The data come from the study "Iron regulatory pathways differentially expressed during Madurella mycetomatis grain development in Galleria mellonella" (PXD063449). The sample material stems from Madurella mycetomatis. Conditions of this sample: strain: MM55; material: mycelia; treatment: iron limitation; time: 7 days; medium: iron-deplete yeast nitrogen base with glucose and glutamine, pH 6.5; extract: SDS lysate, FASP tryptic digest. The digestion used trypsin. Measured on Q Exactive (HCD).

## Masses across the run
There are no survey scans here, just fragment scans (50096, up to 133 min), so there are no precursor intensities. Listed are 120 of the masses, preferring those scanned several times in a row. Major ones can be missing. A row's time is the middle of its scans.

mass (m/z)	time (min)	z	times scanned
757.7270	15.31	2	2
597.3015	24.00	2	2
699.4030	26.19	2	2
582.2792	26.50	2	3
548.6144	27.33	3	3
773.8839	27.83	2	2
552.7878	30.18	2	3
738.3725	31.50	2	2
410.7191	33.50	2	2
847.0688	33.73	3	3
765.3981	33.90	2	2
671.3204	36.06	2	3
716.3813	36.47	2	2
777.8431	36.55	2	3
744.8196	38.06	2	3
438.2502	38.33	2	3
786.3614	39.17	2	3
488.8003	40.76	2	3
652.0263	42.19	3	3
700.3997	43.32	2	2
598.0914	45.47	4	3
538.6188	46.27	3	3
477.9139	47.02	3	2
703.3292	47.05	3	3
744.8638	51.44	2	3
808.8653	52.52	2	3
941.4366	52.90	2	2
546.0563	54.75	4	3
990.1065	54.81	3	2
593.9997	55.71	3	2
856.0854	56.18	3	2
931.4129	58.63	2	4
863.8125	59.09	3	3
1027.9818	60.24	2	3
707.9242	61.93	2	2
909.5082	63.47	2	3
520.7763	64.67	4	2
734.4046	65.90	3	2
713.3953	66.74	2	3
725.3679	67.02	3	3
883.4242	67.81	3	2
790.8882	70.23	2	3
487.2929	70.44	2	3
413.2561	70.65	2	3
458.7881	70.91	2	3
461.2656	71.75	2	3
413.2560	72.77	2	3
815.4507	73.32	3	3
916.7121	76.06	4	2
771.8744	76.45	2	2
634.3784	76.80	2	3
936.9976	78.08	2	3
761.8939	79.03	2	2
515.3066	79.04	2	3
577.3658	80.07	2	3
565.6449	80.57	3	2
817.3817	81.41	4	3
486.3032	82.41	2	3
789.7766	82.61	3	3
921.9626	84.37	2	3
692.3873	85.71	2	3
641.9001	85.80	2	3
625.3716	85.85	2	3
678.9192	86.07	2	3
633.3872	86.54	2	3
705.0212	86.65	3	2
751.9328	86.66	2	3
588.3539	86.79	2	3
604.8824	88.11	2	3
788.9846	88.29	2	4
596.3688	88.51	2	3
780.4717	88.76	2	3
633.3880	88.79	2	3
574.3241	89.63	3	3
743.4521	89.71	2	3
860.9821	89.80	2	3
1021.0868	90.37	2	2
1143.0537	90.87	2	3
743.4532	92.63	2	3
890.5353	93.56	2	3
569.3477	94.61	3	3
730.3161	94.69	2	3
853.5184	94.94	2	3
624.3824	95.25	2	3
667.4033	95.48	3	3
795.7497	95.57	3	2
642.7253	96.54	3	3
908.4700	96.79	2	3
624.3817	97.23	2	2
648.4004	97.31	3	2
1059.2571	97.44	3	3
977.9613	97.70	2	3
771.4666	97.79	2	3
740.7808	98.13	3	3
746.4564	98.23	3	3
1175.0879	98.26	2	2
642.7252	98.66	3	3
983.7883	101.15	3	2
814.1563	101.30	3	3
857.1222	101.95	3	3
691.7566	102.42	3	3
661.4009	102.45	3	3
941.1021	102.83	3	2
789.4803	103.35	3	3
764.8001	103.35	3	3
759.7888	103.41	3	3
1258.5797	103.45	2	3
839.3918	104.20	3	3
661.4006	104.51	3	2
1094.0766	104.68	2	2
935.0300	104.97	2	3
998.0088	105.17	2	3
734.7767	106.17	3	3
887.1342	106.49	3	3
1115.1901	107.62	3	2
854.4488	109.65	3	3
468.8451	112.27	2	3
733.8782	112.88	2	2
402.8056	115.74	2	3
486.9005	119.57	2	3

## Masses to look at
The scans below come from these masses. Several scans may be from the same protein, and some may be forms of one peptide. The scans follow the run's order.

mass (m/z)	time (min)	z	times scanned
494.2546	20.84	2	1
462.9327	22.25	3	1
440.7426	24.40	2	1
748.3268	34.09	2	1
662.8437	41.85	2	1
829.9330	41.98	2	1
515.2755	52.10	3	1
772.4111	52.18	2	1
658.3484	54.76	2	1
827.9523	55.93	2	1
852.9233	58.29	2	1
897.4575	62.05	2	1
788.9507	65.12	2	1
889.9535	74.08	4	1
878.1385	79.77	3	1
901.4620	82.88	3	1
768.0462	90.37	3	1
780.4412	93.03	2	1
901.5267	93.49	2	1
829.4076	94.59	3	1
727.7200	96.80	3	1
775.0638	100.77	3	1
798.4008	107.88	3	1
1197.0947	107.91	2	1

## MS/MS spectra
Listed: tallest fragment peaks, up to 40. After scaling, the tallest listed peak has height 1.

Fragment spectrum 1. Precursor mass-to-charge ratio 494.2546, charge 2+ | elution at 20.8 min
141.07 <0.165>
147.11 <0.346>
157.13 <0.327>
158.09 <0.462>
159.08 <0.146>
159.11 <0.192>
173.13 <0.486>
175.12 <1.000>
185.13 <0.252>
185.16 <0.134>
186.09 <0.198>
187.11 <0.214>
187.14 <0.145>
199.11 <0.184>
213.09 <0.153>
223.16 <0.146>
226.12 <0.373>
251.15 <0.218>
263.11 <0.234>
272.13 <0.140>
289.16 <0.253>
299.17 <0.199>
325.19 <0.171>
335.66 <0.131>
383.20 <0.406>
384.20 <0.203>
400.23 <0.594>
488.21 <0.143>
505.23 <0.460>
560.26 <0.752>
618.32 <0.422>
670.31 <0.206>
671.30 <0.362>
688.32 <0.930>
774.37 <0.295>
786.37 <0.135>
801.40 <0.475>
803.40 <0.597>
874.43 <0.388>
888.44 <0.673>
Suggested sequence: VSIQC(cam)PQR
Confidence: high, 99%
Source protein: D-2-hydroxyglutarate dehydrogenase, mitochondrial (MMYC01_201184, A0A175WFG8)
Labelled peaks:
y1-NH3	158.09
a2	159.11
y1	175.12
b2	187.11
internal PQ	226.12
y3-NH3	383.20
y3	400.23
y4	560.26
y5-NH3	671.30
y5	688.32
y6	801.40
y7	888.44

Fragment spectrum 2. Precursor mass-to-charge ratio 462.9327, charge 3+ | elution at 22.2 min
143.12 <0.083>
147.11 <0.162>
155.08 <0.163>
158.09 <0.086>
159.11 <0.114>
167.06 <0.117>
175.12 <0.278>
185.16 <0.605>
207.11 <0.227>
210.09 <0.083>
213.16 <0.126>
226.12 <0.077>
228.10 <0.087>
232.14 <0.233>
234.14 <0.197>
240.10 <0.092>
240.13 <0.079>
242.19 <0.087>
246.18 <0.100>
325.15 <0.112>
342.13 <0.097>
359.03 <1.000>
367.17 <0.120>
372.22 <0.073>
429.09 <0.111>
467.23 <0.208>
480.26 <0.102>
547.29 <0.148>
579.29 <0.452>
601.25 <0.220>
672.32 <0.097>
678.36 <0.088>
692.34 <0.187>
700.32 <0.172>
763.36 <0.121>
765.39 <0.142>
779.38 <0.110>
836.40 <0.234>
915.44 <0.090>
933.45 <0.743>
Suggested sequence: LVLKPGSTEEVSK
Confidence: high, 99%
Source protein: D-2-hydroxyglutarate dehydrogenase, mitochondrial (MMYC01_201184, A0A175WFG8)
Labelled peaks:
y1	147.11
a2	185.16
b2	213.16
y2	234.14
y9^2	467.23
internal PGSTEE	601.25
y6	692.34
y7	779.38
y8	836.40
y9-H2O	915.44
y9	933.45

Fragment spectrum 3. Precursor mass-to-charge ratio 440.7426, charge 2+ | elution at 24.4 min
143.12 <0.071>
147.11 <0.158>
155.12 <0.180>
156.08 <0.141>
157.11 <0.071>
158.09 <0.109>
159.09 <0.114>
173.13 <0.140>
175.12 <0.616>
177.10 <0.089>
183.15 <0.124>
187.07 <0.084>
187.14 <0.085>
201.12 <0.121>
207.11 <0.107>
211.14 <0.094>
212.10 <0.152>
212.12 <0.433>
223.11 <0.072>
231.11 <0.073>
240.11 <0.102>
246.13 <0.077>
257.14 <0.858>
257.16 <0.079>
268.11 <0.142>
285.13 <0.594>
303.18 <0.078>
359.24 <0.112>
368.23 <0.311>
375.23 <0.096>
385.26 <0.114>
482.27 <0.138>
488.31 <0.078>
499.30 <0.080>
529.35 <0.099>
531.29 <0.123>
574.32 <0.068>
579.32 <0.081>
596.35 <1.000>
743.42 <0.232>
Suggested sequence: HFPNPLR
Confidence: high, 99%
Source protein: Uroporphyrinogen decarboxylase (MMYC01_207638, A0A175VUB7)
Labelled peaks:
y1-H2O	157.11
y1-NH3	158.09
y1	175.12
internal PL-CO	183.15
internal PL	211.14
internal PN	212.10
a2	257.14
b2	285.13
y3-NH3	368.23
y3	385.26
y4-NH3	482.27
y4	499.30
y5-NH3	579.32
y5	596.35
y6	743.42

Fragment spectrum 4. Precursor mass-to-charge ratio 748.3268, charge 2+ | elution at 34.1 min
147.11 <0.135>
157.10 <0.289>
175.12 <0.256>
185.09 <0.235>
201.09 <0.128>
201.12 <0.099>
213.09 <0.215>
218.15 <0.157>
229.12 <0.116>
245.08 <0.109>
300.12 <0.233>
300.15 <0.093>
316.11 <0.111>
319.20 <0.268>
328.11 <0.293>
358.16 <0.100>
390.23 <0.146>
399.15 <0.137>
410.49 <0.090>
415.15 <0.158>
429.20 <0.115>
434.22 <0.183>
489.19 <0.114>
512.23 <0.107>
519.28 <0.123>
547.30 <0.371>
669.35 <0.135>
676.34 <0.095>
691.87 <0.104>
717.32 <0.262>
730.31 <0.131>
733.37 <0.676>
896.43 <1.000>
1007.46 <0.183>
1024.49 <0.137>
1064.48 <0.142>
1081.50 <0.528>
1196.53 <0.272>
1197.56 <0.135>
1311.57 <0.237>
Suggested sequence: SPDDGQYGELMQR
Confidence: high, 99%
Source protein: Uroporphyrinogen decarboxylase (MMYC01_207638, A0A175VUB7)
Labelled peaks:
a2	157.10
y1	175.12
b2	185.09
internal PD	213.09
b3	300.12
internal PDD	328.11
b4	415.15
y3	434.22
y4	547.30
y5	676.34
y6	733.37
y7	896.43
y8-NH3	1007.46
y8	1024.49
y9-NH3	1064.48
y9	1081.50
y10	1196.53
y11	1311.57

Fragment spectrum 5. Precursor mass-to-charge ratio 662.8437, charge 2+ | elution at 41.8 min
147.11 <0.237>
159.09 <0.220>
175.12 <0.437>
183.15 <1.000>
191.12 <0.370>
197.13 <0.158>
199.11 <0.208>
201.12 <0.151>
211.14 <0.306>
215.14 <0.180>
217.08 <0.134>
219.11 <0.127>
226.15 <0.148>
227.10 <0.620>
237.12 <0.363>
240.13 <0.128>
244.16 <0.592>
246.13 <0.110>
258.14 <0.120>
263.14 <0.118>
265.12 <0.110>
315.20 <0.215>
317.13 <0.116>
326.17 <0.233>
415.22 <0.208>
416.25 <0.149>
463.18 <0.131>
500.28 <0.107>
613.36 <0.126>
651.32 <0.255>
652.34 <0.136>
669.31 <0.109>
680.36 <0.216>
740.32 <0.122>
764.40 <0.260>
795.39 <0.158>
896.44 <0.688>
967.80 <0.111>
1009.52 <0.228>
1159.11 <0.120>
Suggested sequence: AFPITDTYTAPK
Confidence: high, 99%
Source protein: Cytochrome P450 61 (MMYC01_200966, A0A175WED0)
Labelled peaks:
y1	147.11
a2	191.12
b2	219.11
y2-H2O	226.15
y2	244.16
y3	315.20
y4	416.25
y6	680.36
y7	795.39
y8	896.44
y9	1009.52

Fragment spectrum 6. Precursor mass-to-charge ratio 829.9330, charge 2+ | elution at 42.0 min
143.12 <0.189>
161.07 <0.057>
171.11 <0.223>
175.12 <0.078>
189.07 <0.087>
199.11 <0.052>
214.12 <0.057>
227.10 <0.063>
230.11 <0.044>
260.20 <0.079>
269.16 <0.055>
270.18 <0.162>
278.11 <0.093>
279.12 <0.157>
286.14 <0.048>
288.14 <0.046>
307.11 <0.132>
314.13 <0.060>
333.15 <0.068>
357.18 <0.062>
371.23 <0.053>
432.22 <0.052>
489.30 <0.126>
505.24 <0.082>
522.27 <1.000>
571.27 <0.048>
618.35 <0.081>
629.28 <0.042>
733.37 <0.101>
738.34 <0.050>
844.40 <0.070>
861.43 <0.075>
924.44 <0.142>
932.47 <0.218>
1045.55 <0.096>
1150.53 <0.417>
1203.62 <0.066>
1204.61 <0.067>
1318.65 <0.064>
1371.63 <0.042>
Suggested sequence: GIVADGTLAQDETQLK
Confidence: high, 99%
Source protein: D-2-hydroxyglutarate dehydrogenase, mitochondrial (MMYC01_201184, A0A175WFG8)
Labelled peaks:
a2	143.12
b2	171.11
y2	260.20
b3	270.18
internal VAD	286.14
y3-NH3	371.23
y4	489.30
y5	618.35
y6	733.37
y7-NH3	844.40
y7	861.43
y8	932.47
y9	1045.55
y11	1203.62
y11 13C	1204.61
y12	1318.65

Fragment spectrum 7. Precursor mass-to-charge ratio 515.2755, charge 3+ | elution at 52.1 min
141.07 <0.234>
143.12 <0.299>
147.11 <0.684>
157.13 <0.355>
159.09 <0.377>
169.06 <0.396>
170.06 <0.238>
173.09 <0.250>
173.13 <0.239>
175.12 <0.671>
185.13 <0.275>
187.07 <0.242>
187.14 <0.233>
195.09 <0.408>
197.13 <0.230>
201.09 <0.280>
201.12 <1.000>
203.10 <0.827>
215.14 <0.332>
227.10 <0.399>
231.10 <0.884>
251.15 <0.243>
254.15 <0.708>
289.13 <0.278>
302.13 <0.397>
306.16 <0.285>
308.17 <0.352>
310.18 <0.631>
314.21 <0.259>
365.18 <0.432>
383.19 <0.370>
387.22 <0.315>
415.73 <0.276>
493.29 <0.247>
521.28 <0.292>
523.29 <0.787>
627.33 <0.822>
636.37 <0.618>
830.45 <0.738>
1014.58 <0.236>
Suggested sequence: EGITEALGHLGGVYK
Confidence: high, 99%
Source protein: D-2-hydroxyglutarate dehydrogenase, mitochondrial (MMYC01_201184, A0A175WFG8)
Labelled peaks:
y1	147.11
b2-H2O	169.06
b2	187.07
internal TEA	302.13
internal LGH	308.17
y2	310.18
b4-H2O	383.19
y7^2	387.22
y8^2	415.73
y5	523.29
y6	636.37
y8	830.45
y10	1014.58

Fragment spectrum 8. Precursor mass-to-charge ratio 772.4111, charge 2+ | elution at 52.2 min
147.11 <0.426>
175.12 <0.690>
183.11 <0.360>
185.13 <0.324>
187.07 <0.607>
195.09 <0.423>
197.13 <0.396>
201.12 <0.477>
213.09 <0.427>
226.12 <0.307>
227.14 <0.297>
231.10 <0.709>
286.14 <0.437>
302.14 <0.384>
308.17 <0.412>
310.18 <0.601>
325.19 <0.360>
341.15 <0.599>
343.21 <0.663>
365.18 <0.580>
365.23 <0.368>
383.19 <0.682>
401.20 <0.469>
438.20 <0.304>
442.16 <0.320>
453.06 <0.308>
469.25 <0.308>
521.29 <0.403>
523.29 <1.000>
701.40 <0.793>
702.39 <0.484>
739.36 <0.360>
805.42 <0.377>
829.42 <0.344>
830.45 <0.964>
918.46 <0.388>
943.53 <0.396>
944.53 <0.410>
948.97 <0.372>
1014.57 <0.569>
The same neutral mass as scan 7, in a different charge state and at about the same time. The peaks in common include that scan's b2, y1, y2, y5, y8 and y10.
Suggested sequence: EGITEALGHLGGVYK
Confidence: high, 99%
Source protein: D-2-hydroxyglutarate dehydrogenase, mitochondrial (MMYC01_201184, A0A175WFG8)
Labelled peaks:
y1	147.11
b2	187.07
internal TEA	302.14
internal LGH	308.17
y2	310.18
b4-H2O	383.19
b4	401.20
y5	523.29
y8	830.45
y9	943.53
y10	1014.57

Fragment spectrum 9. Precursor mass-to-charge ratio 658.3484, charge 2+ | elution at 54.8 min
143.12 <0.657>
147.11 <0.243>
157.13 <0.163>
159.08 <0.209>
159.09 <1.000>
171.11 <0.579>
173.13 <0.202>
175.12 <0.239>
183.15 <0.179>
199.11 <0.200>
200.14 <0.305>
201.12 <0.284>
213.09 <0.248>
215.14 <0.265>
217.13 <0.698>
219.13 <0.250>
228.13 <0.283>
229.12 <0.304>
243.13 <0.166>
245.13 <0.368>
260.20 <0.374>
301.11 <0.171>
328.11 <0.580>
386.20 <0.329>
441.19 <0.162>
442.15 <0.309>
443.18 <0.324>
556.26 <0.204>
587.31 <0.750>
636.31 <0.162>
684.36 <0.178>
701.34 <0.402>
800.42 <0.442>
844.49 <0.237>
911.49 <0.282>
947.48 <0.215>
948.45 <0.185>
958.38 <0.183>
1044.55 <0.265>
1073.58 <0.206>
Suggested sequence: GITPFVNPDDLK
Confidence: high, 99%
Source protein: Uroporphyrinogen decarboxylase (MMYC01_207638, A0A175VUB7)
Labelled peaks:
a2	143.12
y1	147.11
b2	171.11
y2	260.20
internal PDD	328.11
internal NPDD	442.15
y5	587.31
y6	701.34
y7	800.42
y8	947.48
y9	1044.55

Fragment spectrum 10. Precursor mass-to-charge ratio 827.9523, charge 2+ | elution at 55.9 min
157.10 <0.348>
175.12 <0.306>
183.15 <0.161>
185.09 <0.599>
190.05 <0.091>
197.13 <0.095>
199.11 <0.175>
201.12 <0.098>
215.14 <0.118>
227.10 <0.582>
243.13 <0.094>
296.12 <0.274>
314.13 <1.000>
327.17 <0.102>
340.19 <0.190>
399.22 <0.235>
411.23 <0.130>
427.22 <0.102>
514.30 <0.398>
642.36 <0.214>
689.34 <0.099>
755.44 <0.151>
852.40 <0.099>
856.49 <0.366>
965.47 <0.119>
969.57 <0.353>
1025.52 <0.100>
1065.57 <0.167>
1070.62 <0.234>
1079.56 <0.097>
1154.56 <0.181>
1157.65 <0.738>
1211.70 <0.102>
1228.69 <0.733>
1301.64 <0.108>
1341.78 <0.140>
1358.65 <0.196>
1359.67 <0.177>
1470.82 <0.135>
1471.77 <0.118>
Suggested sequence: SPEIASTLTLQPIER
Confidence: high, 99%
Source protein: Uroporphyrinogen decarboxylase (MMYC01_207638, A0A175VUB7)
Labelled peaks:
a2	157.10
y1	175.12
b2	185.09
internal TL-H2O	197.13
internal PE-CO	199.11
internal TL	215.14
internal PE	227.10
internal EI	243.13
b3-H2O	296.12
b3	314.13
internal PEI	340.19
a4	399.22
internal PEIA	411.23
b4	427.22
y4	514.30
y5	642.36
y6	755.44
y7	856.49
y8	969.57
y9	1070.62
y10	1157.65
y11	1228.69
y12	1341.78
y13	1470.82

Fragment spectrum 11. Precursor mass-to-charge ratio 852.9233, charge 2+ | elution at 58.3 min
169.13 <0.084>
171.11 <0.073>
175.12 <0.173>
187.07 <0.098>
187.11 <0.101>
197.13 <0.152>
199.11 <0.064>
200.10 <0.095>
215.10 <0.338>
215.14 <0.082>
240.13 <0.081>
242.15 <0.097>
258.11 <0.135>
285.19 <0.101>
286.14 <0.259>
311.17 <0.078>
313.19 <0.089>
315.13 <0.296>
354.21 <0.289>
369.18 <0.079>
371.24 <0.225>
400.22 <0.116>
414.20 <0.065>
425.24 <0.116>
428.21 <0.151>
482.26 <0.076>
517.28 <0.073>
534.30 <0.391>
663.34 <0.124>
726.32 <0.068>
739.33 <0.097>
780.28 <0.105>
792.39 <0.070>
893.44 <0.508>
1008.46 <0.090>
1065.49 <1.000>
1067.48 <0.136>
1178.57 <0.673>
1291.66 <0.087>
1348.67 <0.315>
Suggested sequence: VDAAGLLGDTEEYPVR
Confidence: high, 99%
Source protein: D-2-hydroxyglutarate dehydrogenase, mitochondrial (MMYC01_201184, A0A175WFG8)
Labelled peaks:
internal PV-CO	169.13
internal GL	171.11
y1	175.12
internal DA	187.07
a2	187.11
internal PV	197.13
internal AAG	200.10
b2	215.10
internal AGL	242.15
internal DAA	258.11
b3	286.14
internal AAGL	313.19
internal DAAG	315.13
y3-NH3	354.21
y3	371.24
b5	414.20
y4-NH3	517.28
y4	534.30
y5	663.34
y6	792.39
y7	893.44
y8	1008.46
y9	1065.49
y10	1178.57
y11	1291.66
y12	1348.67

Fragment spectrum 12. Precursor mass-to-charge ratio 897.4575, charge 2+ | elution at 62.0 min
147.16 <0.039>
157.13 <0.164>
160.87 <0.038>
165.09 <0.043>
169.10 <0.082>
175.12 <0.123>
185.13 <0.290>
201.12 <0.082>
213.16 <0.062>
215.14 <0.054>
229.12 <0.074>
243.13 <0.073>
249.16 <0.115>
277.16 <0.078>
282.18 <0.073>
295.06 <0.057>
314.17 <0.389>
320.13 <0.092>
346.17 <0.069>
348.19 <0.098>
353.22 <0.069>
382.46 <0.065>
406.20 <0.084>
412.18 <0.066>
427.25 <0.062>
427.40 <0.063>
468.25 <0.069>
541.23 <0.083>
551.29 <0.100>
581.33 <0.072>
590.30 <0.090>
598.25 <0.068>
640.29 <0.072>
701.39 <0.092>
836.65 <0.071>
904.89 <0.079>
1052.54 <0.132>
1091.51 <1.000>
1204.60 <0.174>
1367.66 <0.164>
Suggested sequence: ALEIYLPGQEEVYNR
Confidence: high, 99%
Source protein: Cytochrome P450 61 (MMYC01_200966, A0A175WED0)
Labelled peaks:
a2	157.13
y1	175.12
b2	185.13
internal EV-CO	201.12
internal LE-CO	215.14
internal EV	229.12
internal LE	243.13
internal IY-CO	249.16
internal IY	277.16
b3	314.17
internal EIY	406.20
internal PGQE	412.18
b4	427.25
internal PGQEE	541.23
y4	551.29
y9	1091.51
y10	1204.60
y11	1367.66

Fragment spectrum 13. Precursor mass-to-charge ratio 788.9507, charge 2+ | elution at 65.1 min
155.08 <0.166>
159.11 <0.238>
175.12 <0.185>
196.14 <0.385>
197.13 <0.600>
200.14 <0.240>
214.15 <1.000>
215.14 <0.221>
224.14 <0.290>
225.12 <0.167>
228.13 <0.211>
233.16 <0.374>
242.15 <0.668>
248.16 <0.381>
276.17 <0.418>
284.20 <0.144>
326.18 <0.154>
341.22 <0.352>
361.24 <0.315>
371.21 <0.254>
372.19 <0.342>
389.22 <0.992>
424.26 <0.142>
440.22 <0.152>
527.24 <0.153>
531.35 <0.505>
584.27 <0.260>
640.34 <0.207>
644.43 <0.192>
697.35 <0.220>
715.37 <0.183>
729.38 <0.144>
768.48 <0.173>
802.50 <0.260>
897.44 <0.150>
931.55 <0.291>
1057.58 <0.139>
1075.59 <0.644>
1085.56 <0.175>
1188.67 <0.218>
Suggested sequence: QLFIGSEGTIGIITK
Confidence: high, 99%
Source protein: D-2-hydroxyglutarate dehydrogenase, mitochondrial (MMYC01_201184, A0A175WFG8)
Labelled peaks:
internal TI-H2O	197.13
a2	214.15
internal TI	215.14
b2-H2O	224.14
b2-NH3	225.12
b2	242.15
y2	248.16
internal IGI	284.20
y3	361.24
b3-H2O	371.21
b3-NH3	372.19
b3	389.22
y5	531.35
y6	644.43
y8	802.50
y9	931.55
y11-H2O	1057.58
y11	1075.59
b11-H2O	1085.56
y12	1188.67

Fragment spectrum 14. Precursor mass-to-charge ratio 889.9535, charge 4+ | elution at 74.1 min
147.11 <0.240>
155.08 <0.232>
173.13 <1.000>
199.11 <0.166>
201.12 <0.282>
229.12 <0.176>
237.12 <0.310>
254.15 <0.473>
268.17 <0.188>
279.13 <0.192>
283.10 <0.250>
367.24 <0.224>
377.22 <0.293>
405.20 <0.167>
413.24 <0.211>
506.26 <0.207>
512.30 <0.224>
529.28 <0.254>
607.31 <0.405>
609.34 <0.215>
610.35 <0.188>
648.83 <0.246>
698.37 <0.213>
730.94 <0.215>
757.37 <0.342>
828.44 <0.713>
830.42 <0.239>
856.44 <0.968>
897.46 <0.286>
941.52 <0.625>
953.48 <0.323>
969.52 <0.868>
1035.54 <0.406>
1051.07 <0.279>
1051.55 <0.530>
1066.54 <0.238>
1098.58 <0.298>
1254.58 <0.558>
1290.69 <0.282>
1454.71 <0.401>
Suggested sequence: TVGDRPMVIQGNADPGVLYGSHAAITEVVTEMVK selected as M+2
Confidence: medium, 65%
Alternatives: TVGDRPMVIQ(deam)GNADPGVLYGSHAAITEVVTEMVK selected as M+1 [very low, 15%]; TVGDRPMVIQGN(deam)ADPGVLYGSHAAITEVVTEMVK selected as M+1 [very low, 10%]
A deamidated peptide is hard to tell from a heavier isotope of the unmodified one.
Source protein: Uroporphyrinogen decarboxylase (MMYC01_207638, A0A175VUB7)
Labelled peaks, taking the likeliest candidate:
y1	147.11
internal PG	155.08
a2	173.13
b2	201.12
internal EV	229.12
internal PGV	254.15
internal PGVL	367.24
y3	377.22
y4	506.26
b5	529.28
y5	607.31
b7	757.37
a8	828.44
b8	856.44
b9	969.52
y9	1035.54
y20^2	1051.07
y12	1290.69
b14	1454.71

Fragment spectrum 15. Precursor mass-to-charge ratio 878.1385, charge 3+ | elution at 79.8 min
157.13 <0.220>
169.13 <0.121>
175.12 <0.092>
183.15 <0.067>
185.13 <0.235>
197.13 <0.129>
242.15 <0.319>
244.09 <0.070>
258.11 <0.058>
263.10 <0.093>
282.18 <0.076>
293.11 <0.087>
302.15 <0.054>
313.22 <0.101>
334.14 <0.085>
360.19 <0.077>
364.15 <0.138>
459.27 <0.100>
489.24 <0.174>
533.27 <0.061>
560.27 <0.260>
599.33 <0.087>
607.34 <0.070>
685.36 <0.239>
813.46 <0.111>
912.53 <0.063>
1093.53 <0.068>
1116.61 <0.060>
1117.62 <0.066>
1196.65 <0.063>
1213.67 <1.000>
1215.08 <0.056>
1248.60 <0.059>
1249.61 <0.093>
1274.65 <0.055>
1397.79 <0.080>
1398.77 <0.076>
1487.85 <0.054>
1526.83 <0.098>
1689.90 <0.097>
Suggested sequence: not identified

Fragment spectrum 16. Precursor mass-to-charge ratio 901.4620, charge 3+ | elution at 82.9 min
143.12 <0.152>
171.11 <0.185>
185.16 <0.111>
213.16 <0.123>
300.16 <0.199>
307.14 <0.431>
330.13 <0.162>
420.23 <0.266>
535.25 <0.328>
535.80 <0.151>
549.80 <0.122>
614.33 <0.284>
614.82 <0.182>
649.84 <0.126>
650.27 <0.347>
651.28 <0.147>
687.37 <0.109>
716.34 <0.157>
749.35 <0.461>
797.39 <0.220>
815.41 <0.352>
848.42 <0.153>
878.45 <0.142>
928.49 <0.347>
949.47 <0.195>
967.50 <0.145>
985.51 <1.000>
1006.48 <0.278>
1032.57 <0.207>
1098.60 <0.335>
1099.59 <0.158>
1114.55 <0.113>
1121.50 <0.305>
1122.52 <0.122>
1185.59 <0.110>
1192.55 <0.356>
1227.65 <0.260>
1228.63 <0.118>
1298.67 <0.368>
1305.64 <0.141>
Suggested sequence: YGSLHGTVLGIEAVLADGTVVDDLC(cam)K
Confidence: high, 99%
Source protein: D-2-hydroxyglutarate dehydrogenase, mitochondrial (MMYC01_201184, A0A175WFG8)
Labelled peaks:
internal LG-CO	143.12
internal LG	171.11
internal VL-CO	185.16
internal VL	213.16
internal GIE	300.16
y2	307.14
internal VDD	330.13
y3	420.23
y4	535.25
b11^2	549.80
b12^2	614.33
b13^2	649.84
y5	650.27
b7	716.34
y6	749.35
b8-H2O	797.39
b8	815.41
y7	848.42
b9	928.49
y8	949.47
b10-H2O	967.50
b10	985.51
y9	1006.48
b11	1098.60
y10	1121.50
y11	1192.55
b12	1227.65
b13	1298.67
y12	1305.64

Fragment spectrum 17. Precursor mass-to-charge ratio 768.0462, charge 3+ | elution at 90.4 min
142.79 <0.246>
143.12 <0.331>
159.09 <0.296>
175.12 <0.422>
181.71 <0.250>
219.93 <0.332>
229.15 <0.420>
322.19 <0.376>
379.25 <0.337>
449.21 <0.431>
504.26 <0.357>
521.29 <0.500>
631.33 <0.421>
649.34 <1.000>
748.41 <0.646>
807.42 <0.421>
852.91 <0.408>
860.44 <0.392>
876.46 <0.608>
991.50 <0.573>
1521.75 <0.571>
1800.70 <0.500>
Suggested sequence: AQNVAFFGLESFDQVQQAFR
Confidence: fairly high, 90%
Source protein: D-2-hydroxyglutarate dehydrogenase, mitochondrial (MMYC01_201184, A0A175WFG8)
Labelled peaks:
y1	175.12
y2	322.19
y4-NH3	504.26
y4	521.29
b6	631.33
y5	649.34
y6	748.41
y7	876.46
y8	991.50

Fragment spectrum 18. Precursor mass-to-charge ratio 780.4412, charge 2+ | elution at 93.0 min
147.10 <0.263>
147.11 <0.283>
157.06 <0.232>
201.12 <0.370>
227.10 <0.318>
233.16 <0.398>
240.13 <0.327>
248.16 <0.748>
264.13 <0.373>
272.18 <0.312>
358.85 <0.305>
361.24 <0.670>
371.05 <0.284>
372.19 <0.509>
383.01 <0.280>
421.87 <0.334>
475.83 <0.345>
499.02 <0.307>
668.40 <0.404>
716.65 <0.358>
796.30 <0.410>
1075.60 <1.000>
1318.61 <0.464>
Relative to scan 13, the neutral mass is about 17.02 Da lighter. Shared peaks include scan 13's y2, y3 and y11. Shifted by that mass: scan 13's b3 to 372.19.
Suggested sequence: (pyro)-QLFIGSEGTIGIITK
Confidence: fairly high, 90%
Source protein: D-2-hydroxyglutarate dehydrogenase, mitochondrial (MMYC01_201184, A0A175WFG8)
Labelled peaks:
y1	147.11
y2	248.16
y3	361.24
b3	372.19
y11	1075.60

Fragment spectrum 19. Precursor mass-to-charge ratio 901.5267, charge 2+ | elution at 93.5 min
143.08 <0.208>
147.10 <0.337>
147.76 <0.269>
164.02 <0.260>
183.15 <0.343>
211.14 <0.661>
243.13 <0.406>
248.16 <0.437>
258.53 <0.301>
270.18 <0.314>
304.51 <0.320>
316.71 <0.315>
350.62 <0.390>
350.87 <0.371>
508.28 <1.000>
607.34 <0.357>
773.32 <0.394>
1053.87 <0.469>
Suggested sequence: no reliable match

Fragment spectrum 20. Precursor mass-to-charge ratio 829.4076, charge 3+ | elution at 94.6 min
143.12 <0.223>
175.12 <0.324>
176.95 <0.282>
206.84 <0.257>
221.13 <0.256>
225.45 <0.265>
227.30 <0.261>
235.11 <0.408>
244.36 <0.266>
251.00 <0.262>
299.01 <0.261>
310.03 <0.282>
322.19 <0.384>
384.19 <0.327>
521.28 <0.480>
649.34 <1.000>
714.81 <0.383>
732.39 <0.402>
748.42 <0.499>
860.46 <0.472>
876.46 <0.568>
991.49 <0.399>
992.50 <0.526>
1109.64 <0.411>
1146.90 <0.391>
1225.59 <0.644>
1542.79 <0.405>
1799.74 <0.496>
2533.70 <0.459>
Relative to scan 17, the neutral mass is about 184.08 Da heavier. Recurring here: that scan's y1, y2, y4, y5, y6, y7 and y8.
Suggested sequence: SPAQNVAFFGLESFDQVQQAFR
Confidence: fairly high, 90%
Source protein: D-2-hydroxyglutarate dehydrogenase, mitochondrial (MMYC01_201184, A0A175WFG8)
Labelled peaks:
y1	175.12
y2	322.19
b4	384.19
y4	521.28
y5	649.34
y6	748.42
y7	876.46
y8	991.49
y10	1225.59

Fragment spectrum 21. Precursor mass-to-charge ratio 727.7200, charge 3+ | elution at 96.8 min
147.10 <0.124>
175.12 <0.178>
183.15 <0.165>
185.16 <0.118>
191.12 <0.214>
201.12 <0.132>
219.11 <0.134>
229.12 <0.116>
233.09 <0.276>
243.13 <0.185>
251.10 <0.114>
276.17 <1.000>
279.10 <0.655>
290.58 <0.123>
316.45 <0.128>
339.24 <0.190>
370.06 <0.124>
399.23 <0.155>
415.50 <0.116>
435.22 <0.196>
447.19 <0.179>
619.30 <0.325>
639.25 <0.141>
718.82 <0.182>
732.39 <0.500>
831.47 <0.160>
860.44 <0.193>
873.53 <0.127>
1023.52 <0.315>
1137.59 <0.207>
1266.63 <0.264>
Suggested sequence: YDVSIPLKELYQLVEDTR
Confidence: fairly high, 90%
Source protein: D-2-hydroxyglutarate dehydrogenase, mitochondrial (MMYC01_201184, A0A175WFG8)
Labelled peaks:
y1	175.12
internal SI	201.12
internal VE	229.12
internal EL	243.13
a2	251.10
y2	276.17
b2	279.10
internal PLK	339.24
b4-H2O	447.19
y5	619.30
y6	732.39
b14^2	831.47
y7	860.44
y8	1023.52

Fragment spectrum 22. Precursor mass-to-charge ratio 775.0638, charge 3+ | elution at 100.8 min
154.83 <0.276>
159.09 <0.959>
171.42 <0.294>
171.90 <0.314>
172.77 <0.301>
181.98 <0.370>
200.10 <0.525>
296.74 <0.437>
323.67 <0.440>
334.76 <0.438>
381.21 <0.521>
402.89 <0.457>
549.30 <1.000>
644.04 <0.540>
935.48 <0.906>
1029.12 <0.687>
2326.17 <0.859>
Suggested sequence: AGAQIIQVFDSWAGELSPASFK selected as M+1
Confidence: low, 60%
Source protein: Uroporphyrinogen decarboxylase (MMYC01_207638, A0A175VUB7), if the peptide is right
Labelled peaks:
imm(W)	159.09
b3	200.10
y3	381.21
y5	549.30
y9	935.48

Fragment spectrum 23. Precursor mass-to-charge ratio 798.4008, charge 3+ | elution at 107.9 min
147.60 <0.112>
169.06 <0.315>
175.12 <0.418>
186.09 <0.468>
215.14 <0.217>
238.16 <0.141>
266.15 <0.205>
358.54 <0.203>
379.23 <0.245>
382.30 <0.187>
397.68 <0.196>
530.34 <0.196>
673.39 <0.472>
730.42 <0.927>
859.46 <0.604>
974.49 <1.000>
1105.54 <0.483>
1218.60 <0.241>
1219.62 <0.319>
Suggested sequence: GQLSEILSAFELMDEGSQALVR
Confidence: fairly high, 90%
Source protein: D-2-hydroxyglutarate dehydrogenase, mitochondrial (MMYC01_201184, A0A175WFG8)
Labelled peaks:
b2-NH3	169.06
y1	175.12
b2	186.09
y6	673.39
y7	730.42
y8	859.46
y9	974.49
y10	1105.54
y11	1218.60

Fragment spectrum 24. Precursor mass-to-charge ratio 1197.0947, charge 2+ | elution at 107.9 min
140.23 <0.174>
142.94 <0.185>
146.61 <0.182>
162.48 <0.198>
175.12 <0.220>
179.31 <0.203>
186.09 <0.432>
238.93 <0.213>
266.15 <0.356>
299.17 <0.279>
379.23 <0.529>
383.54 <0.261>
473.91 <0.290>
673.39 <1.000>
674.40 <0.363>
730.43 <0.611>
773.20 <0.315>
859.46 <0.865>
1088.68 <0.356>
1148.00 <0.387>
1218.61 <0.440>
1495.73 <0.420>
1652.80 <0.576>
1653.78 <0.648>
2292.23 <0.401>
The same neutral mass as scan 23, at another charge and at about the same time. Shared peaks include that scan's b2, y1, y6, y7, y8 and y11.
Suggested sequence: GQLSEILSAFELMDEGSQALVR
Confidence: fairly high, 90%
Source protein: D-2-hydroxyglutarate dehydrogenase, mitochondrial (MMYC01_201184, A0A175WFG8)
Labelled peaks:
y1	175.12
b2	186.09
b3	299.17
y6	673.39
y7	730.43
y8	859.46
y11	1218.61
y15	1652.80

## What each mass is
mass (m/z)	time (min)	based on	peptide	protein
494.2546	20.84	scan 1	VSIQC(cam)PQR	D-2-hydroxyglutarate dehydrogenase, mitochondrial (A0A175WFG8)
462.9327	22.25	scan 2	LVLKPGSTEEVSK	D-2-hydroxyglutarate dehydrogenase, mitochondrial (A0A175WFG8)
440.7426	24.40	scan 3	HFPNPLR	Uroporphyrinogen decarboxylase (A0A175VUB7)
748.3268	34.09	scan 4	SPDDGQYGELMQR	Uroporphyrinogen decarboxylase (A0A175VUB7)
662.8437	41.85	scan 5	AFPITDTYTAPK	Cytochrome P450 61 (A0A175WED0)
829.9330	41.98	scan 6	GIVADGTLAQDETQLK	D-2-hydroxyglutarate dehydrogenase, mitochondrial (A0A175WFG8)
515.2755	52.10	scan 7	EGITEALGHLGGVYK	D-2-hydroxyglutarate dehydrogenase, mitochondrial (A0A175WFG8)
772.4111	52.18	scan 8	EGITEALGHLGGVYK	D-2-hydroxyglutarate dehydrogenase, mitochondrial (A0A175WFG8)
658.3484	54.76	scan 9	GITPFVNPDDLK	Uroporphyrinogen decarboxylase (A0A175VUB7)
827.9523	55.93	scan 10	SPEIASTLTLQPIER	Uroporphyrinogen decarboxylase (A0A175VUB7)
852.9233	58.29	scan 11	VDAAGLLGDTEEYPVR	D-2-hydroxyglutarate dehydrogenase, mitochondrial (A0A175WFG8)
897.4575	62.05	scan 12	ALEIYLPGQEEVYNR	Cytochrome P450 61 (A0A175WED0)
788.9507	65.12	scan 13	QLFIGSEGTIGIITK	D-2-hydroxyglutarate dehydrogenase, mitochondrial (A0A175WFG8)
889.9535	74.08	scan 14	TVGDRPMVIQGNADPGVLYGSHAAITEVVTEMVK selected as M+2 (uncertain)	Uroporphyrinogen decarboxylase (A0A175VUB7)
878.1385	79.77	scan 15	not assigned	-
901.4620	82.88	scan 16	YGSLHGTVLGIEAVLADGTVVDDLC(cam)K	D-2-hydroxyglutarate dehydrogenase, mitochondrial (A0A175WFG8)
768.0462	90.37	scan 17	AQNVAFFGLESFDQVQQAFR	D-2-hydroxyglutarate dehydrogenase, mitochondrial (A0A175WFG8)
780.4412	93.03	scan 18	(pyro)-QLFIGSEGTIGIITK	D-2-hydroxyglutarate dehydrogenase, mitochondrial (A0A175WFG8)
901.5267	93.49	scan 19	not assigned	-
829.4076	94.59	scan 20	SPAQNVAFFGLESFDQVQQAFR	D-2-hydroxyglutarate dehydrogenase, mitochondrial (A0A175WFG8)
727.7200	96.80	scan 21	YDVSIPLKELYQLVEDTR	D-2-hydroxyglutarate dehydrogenase, mitochondrial (A0A175WFG8)
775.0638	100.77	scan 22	AGAQIIQVFDSWAGELSPASFK selected as M+1 (uncertain)	Uroporphyrinogen decarboxylase (A0A175VUB7), if the peptide is right
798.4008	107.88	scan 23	GQLSEILSAFELMDEGSQALVR	D-2-hydroxyglutarate dehydrogenase, mitochondrial (A0A175WFG8)
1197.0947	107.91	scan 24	GQLSEILSAFELMDEGSQALVR	D-2-hydroxyglutarate dehydrogenase, mitochondrial (A0A175WFG8)

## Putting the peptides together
- Scans 1, 2, 6, 7, 8, 11, 13, 16, 17, 18, 20, 21, 23 and 24: 11 peptides of D-2-hydroxyglutarate dehydrogenase, mitochondrial (MMYC01_201184, A0A175WFG8). These scans cover residues 121-133, 235-260, 272-316, 320-341, 385-400, 407-439 and 442-457 of its 547 residues.
- Scans 3, 4, 9, 10 and 14: 5 peptides of Uroporphyrinogen decarboxylase (MMYC01_207638, A0A175VUB7). These scans cover residues 56-70, 104-123, 294-327 and 345-356 of its 372 residues. Scan 22 may belong here too.
- Scans 5 and 12: 2 peptides of Cytochrome P450 61 (MMYC01_200966, A0A175WED0). These scans cover residues 166-180 and 416-427 of its 534 residues.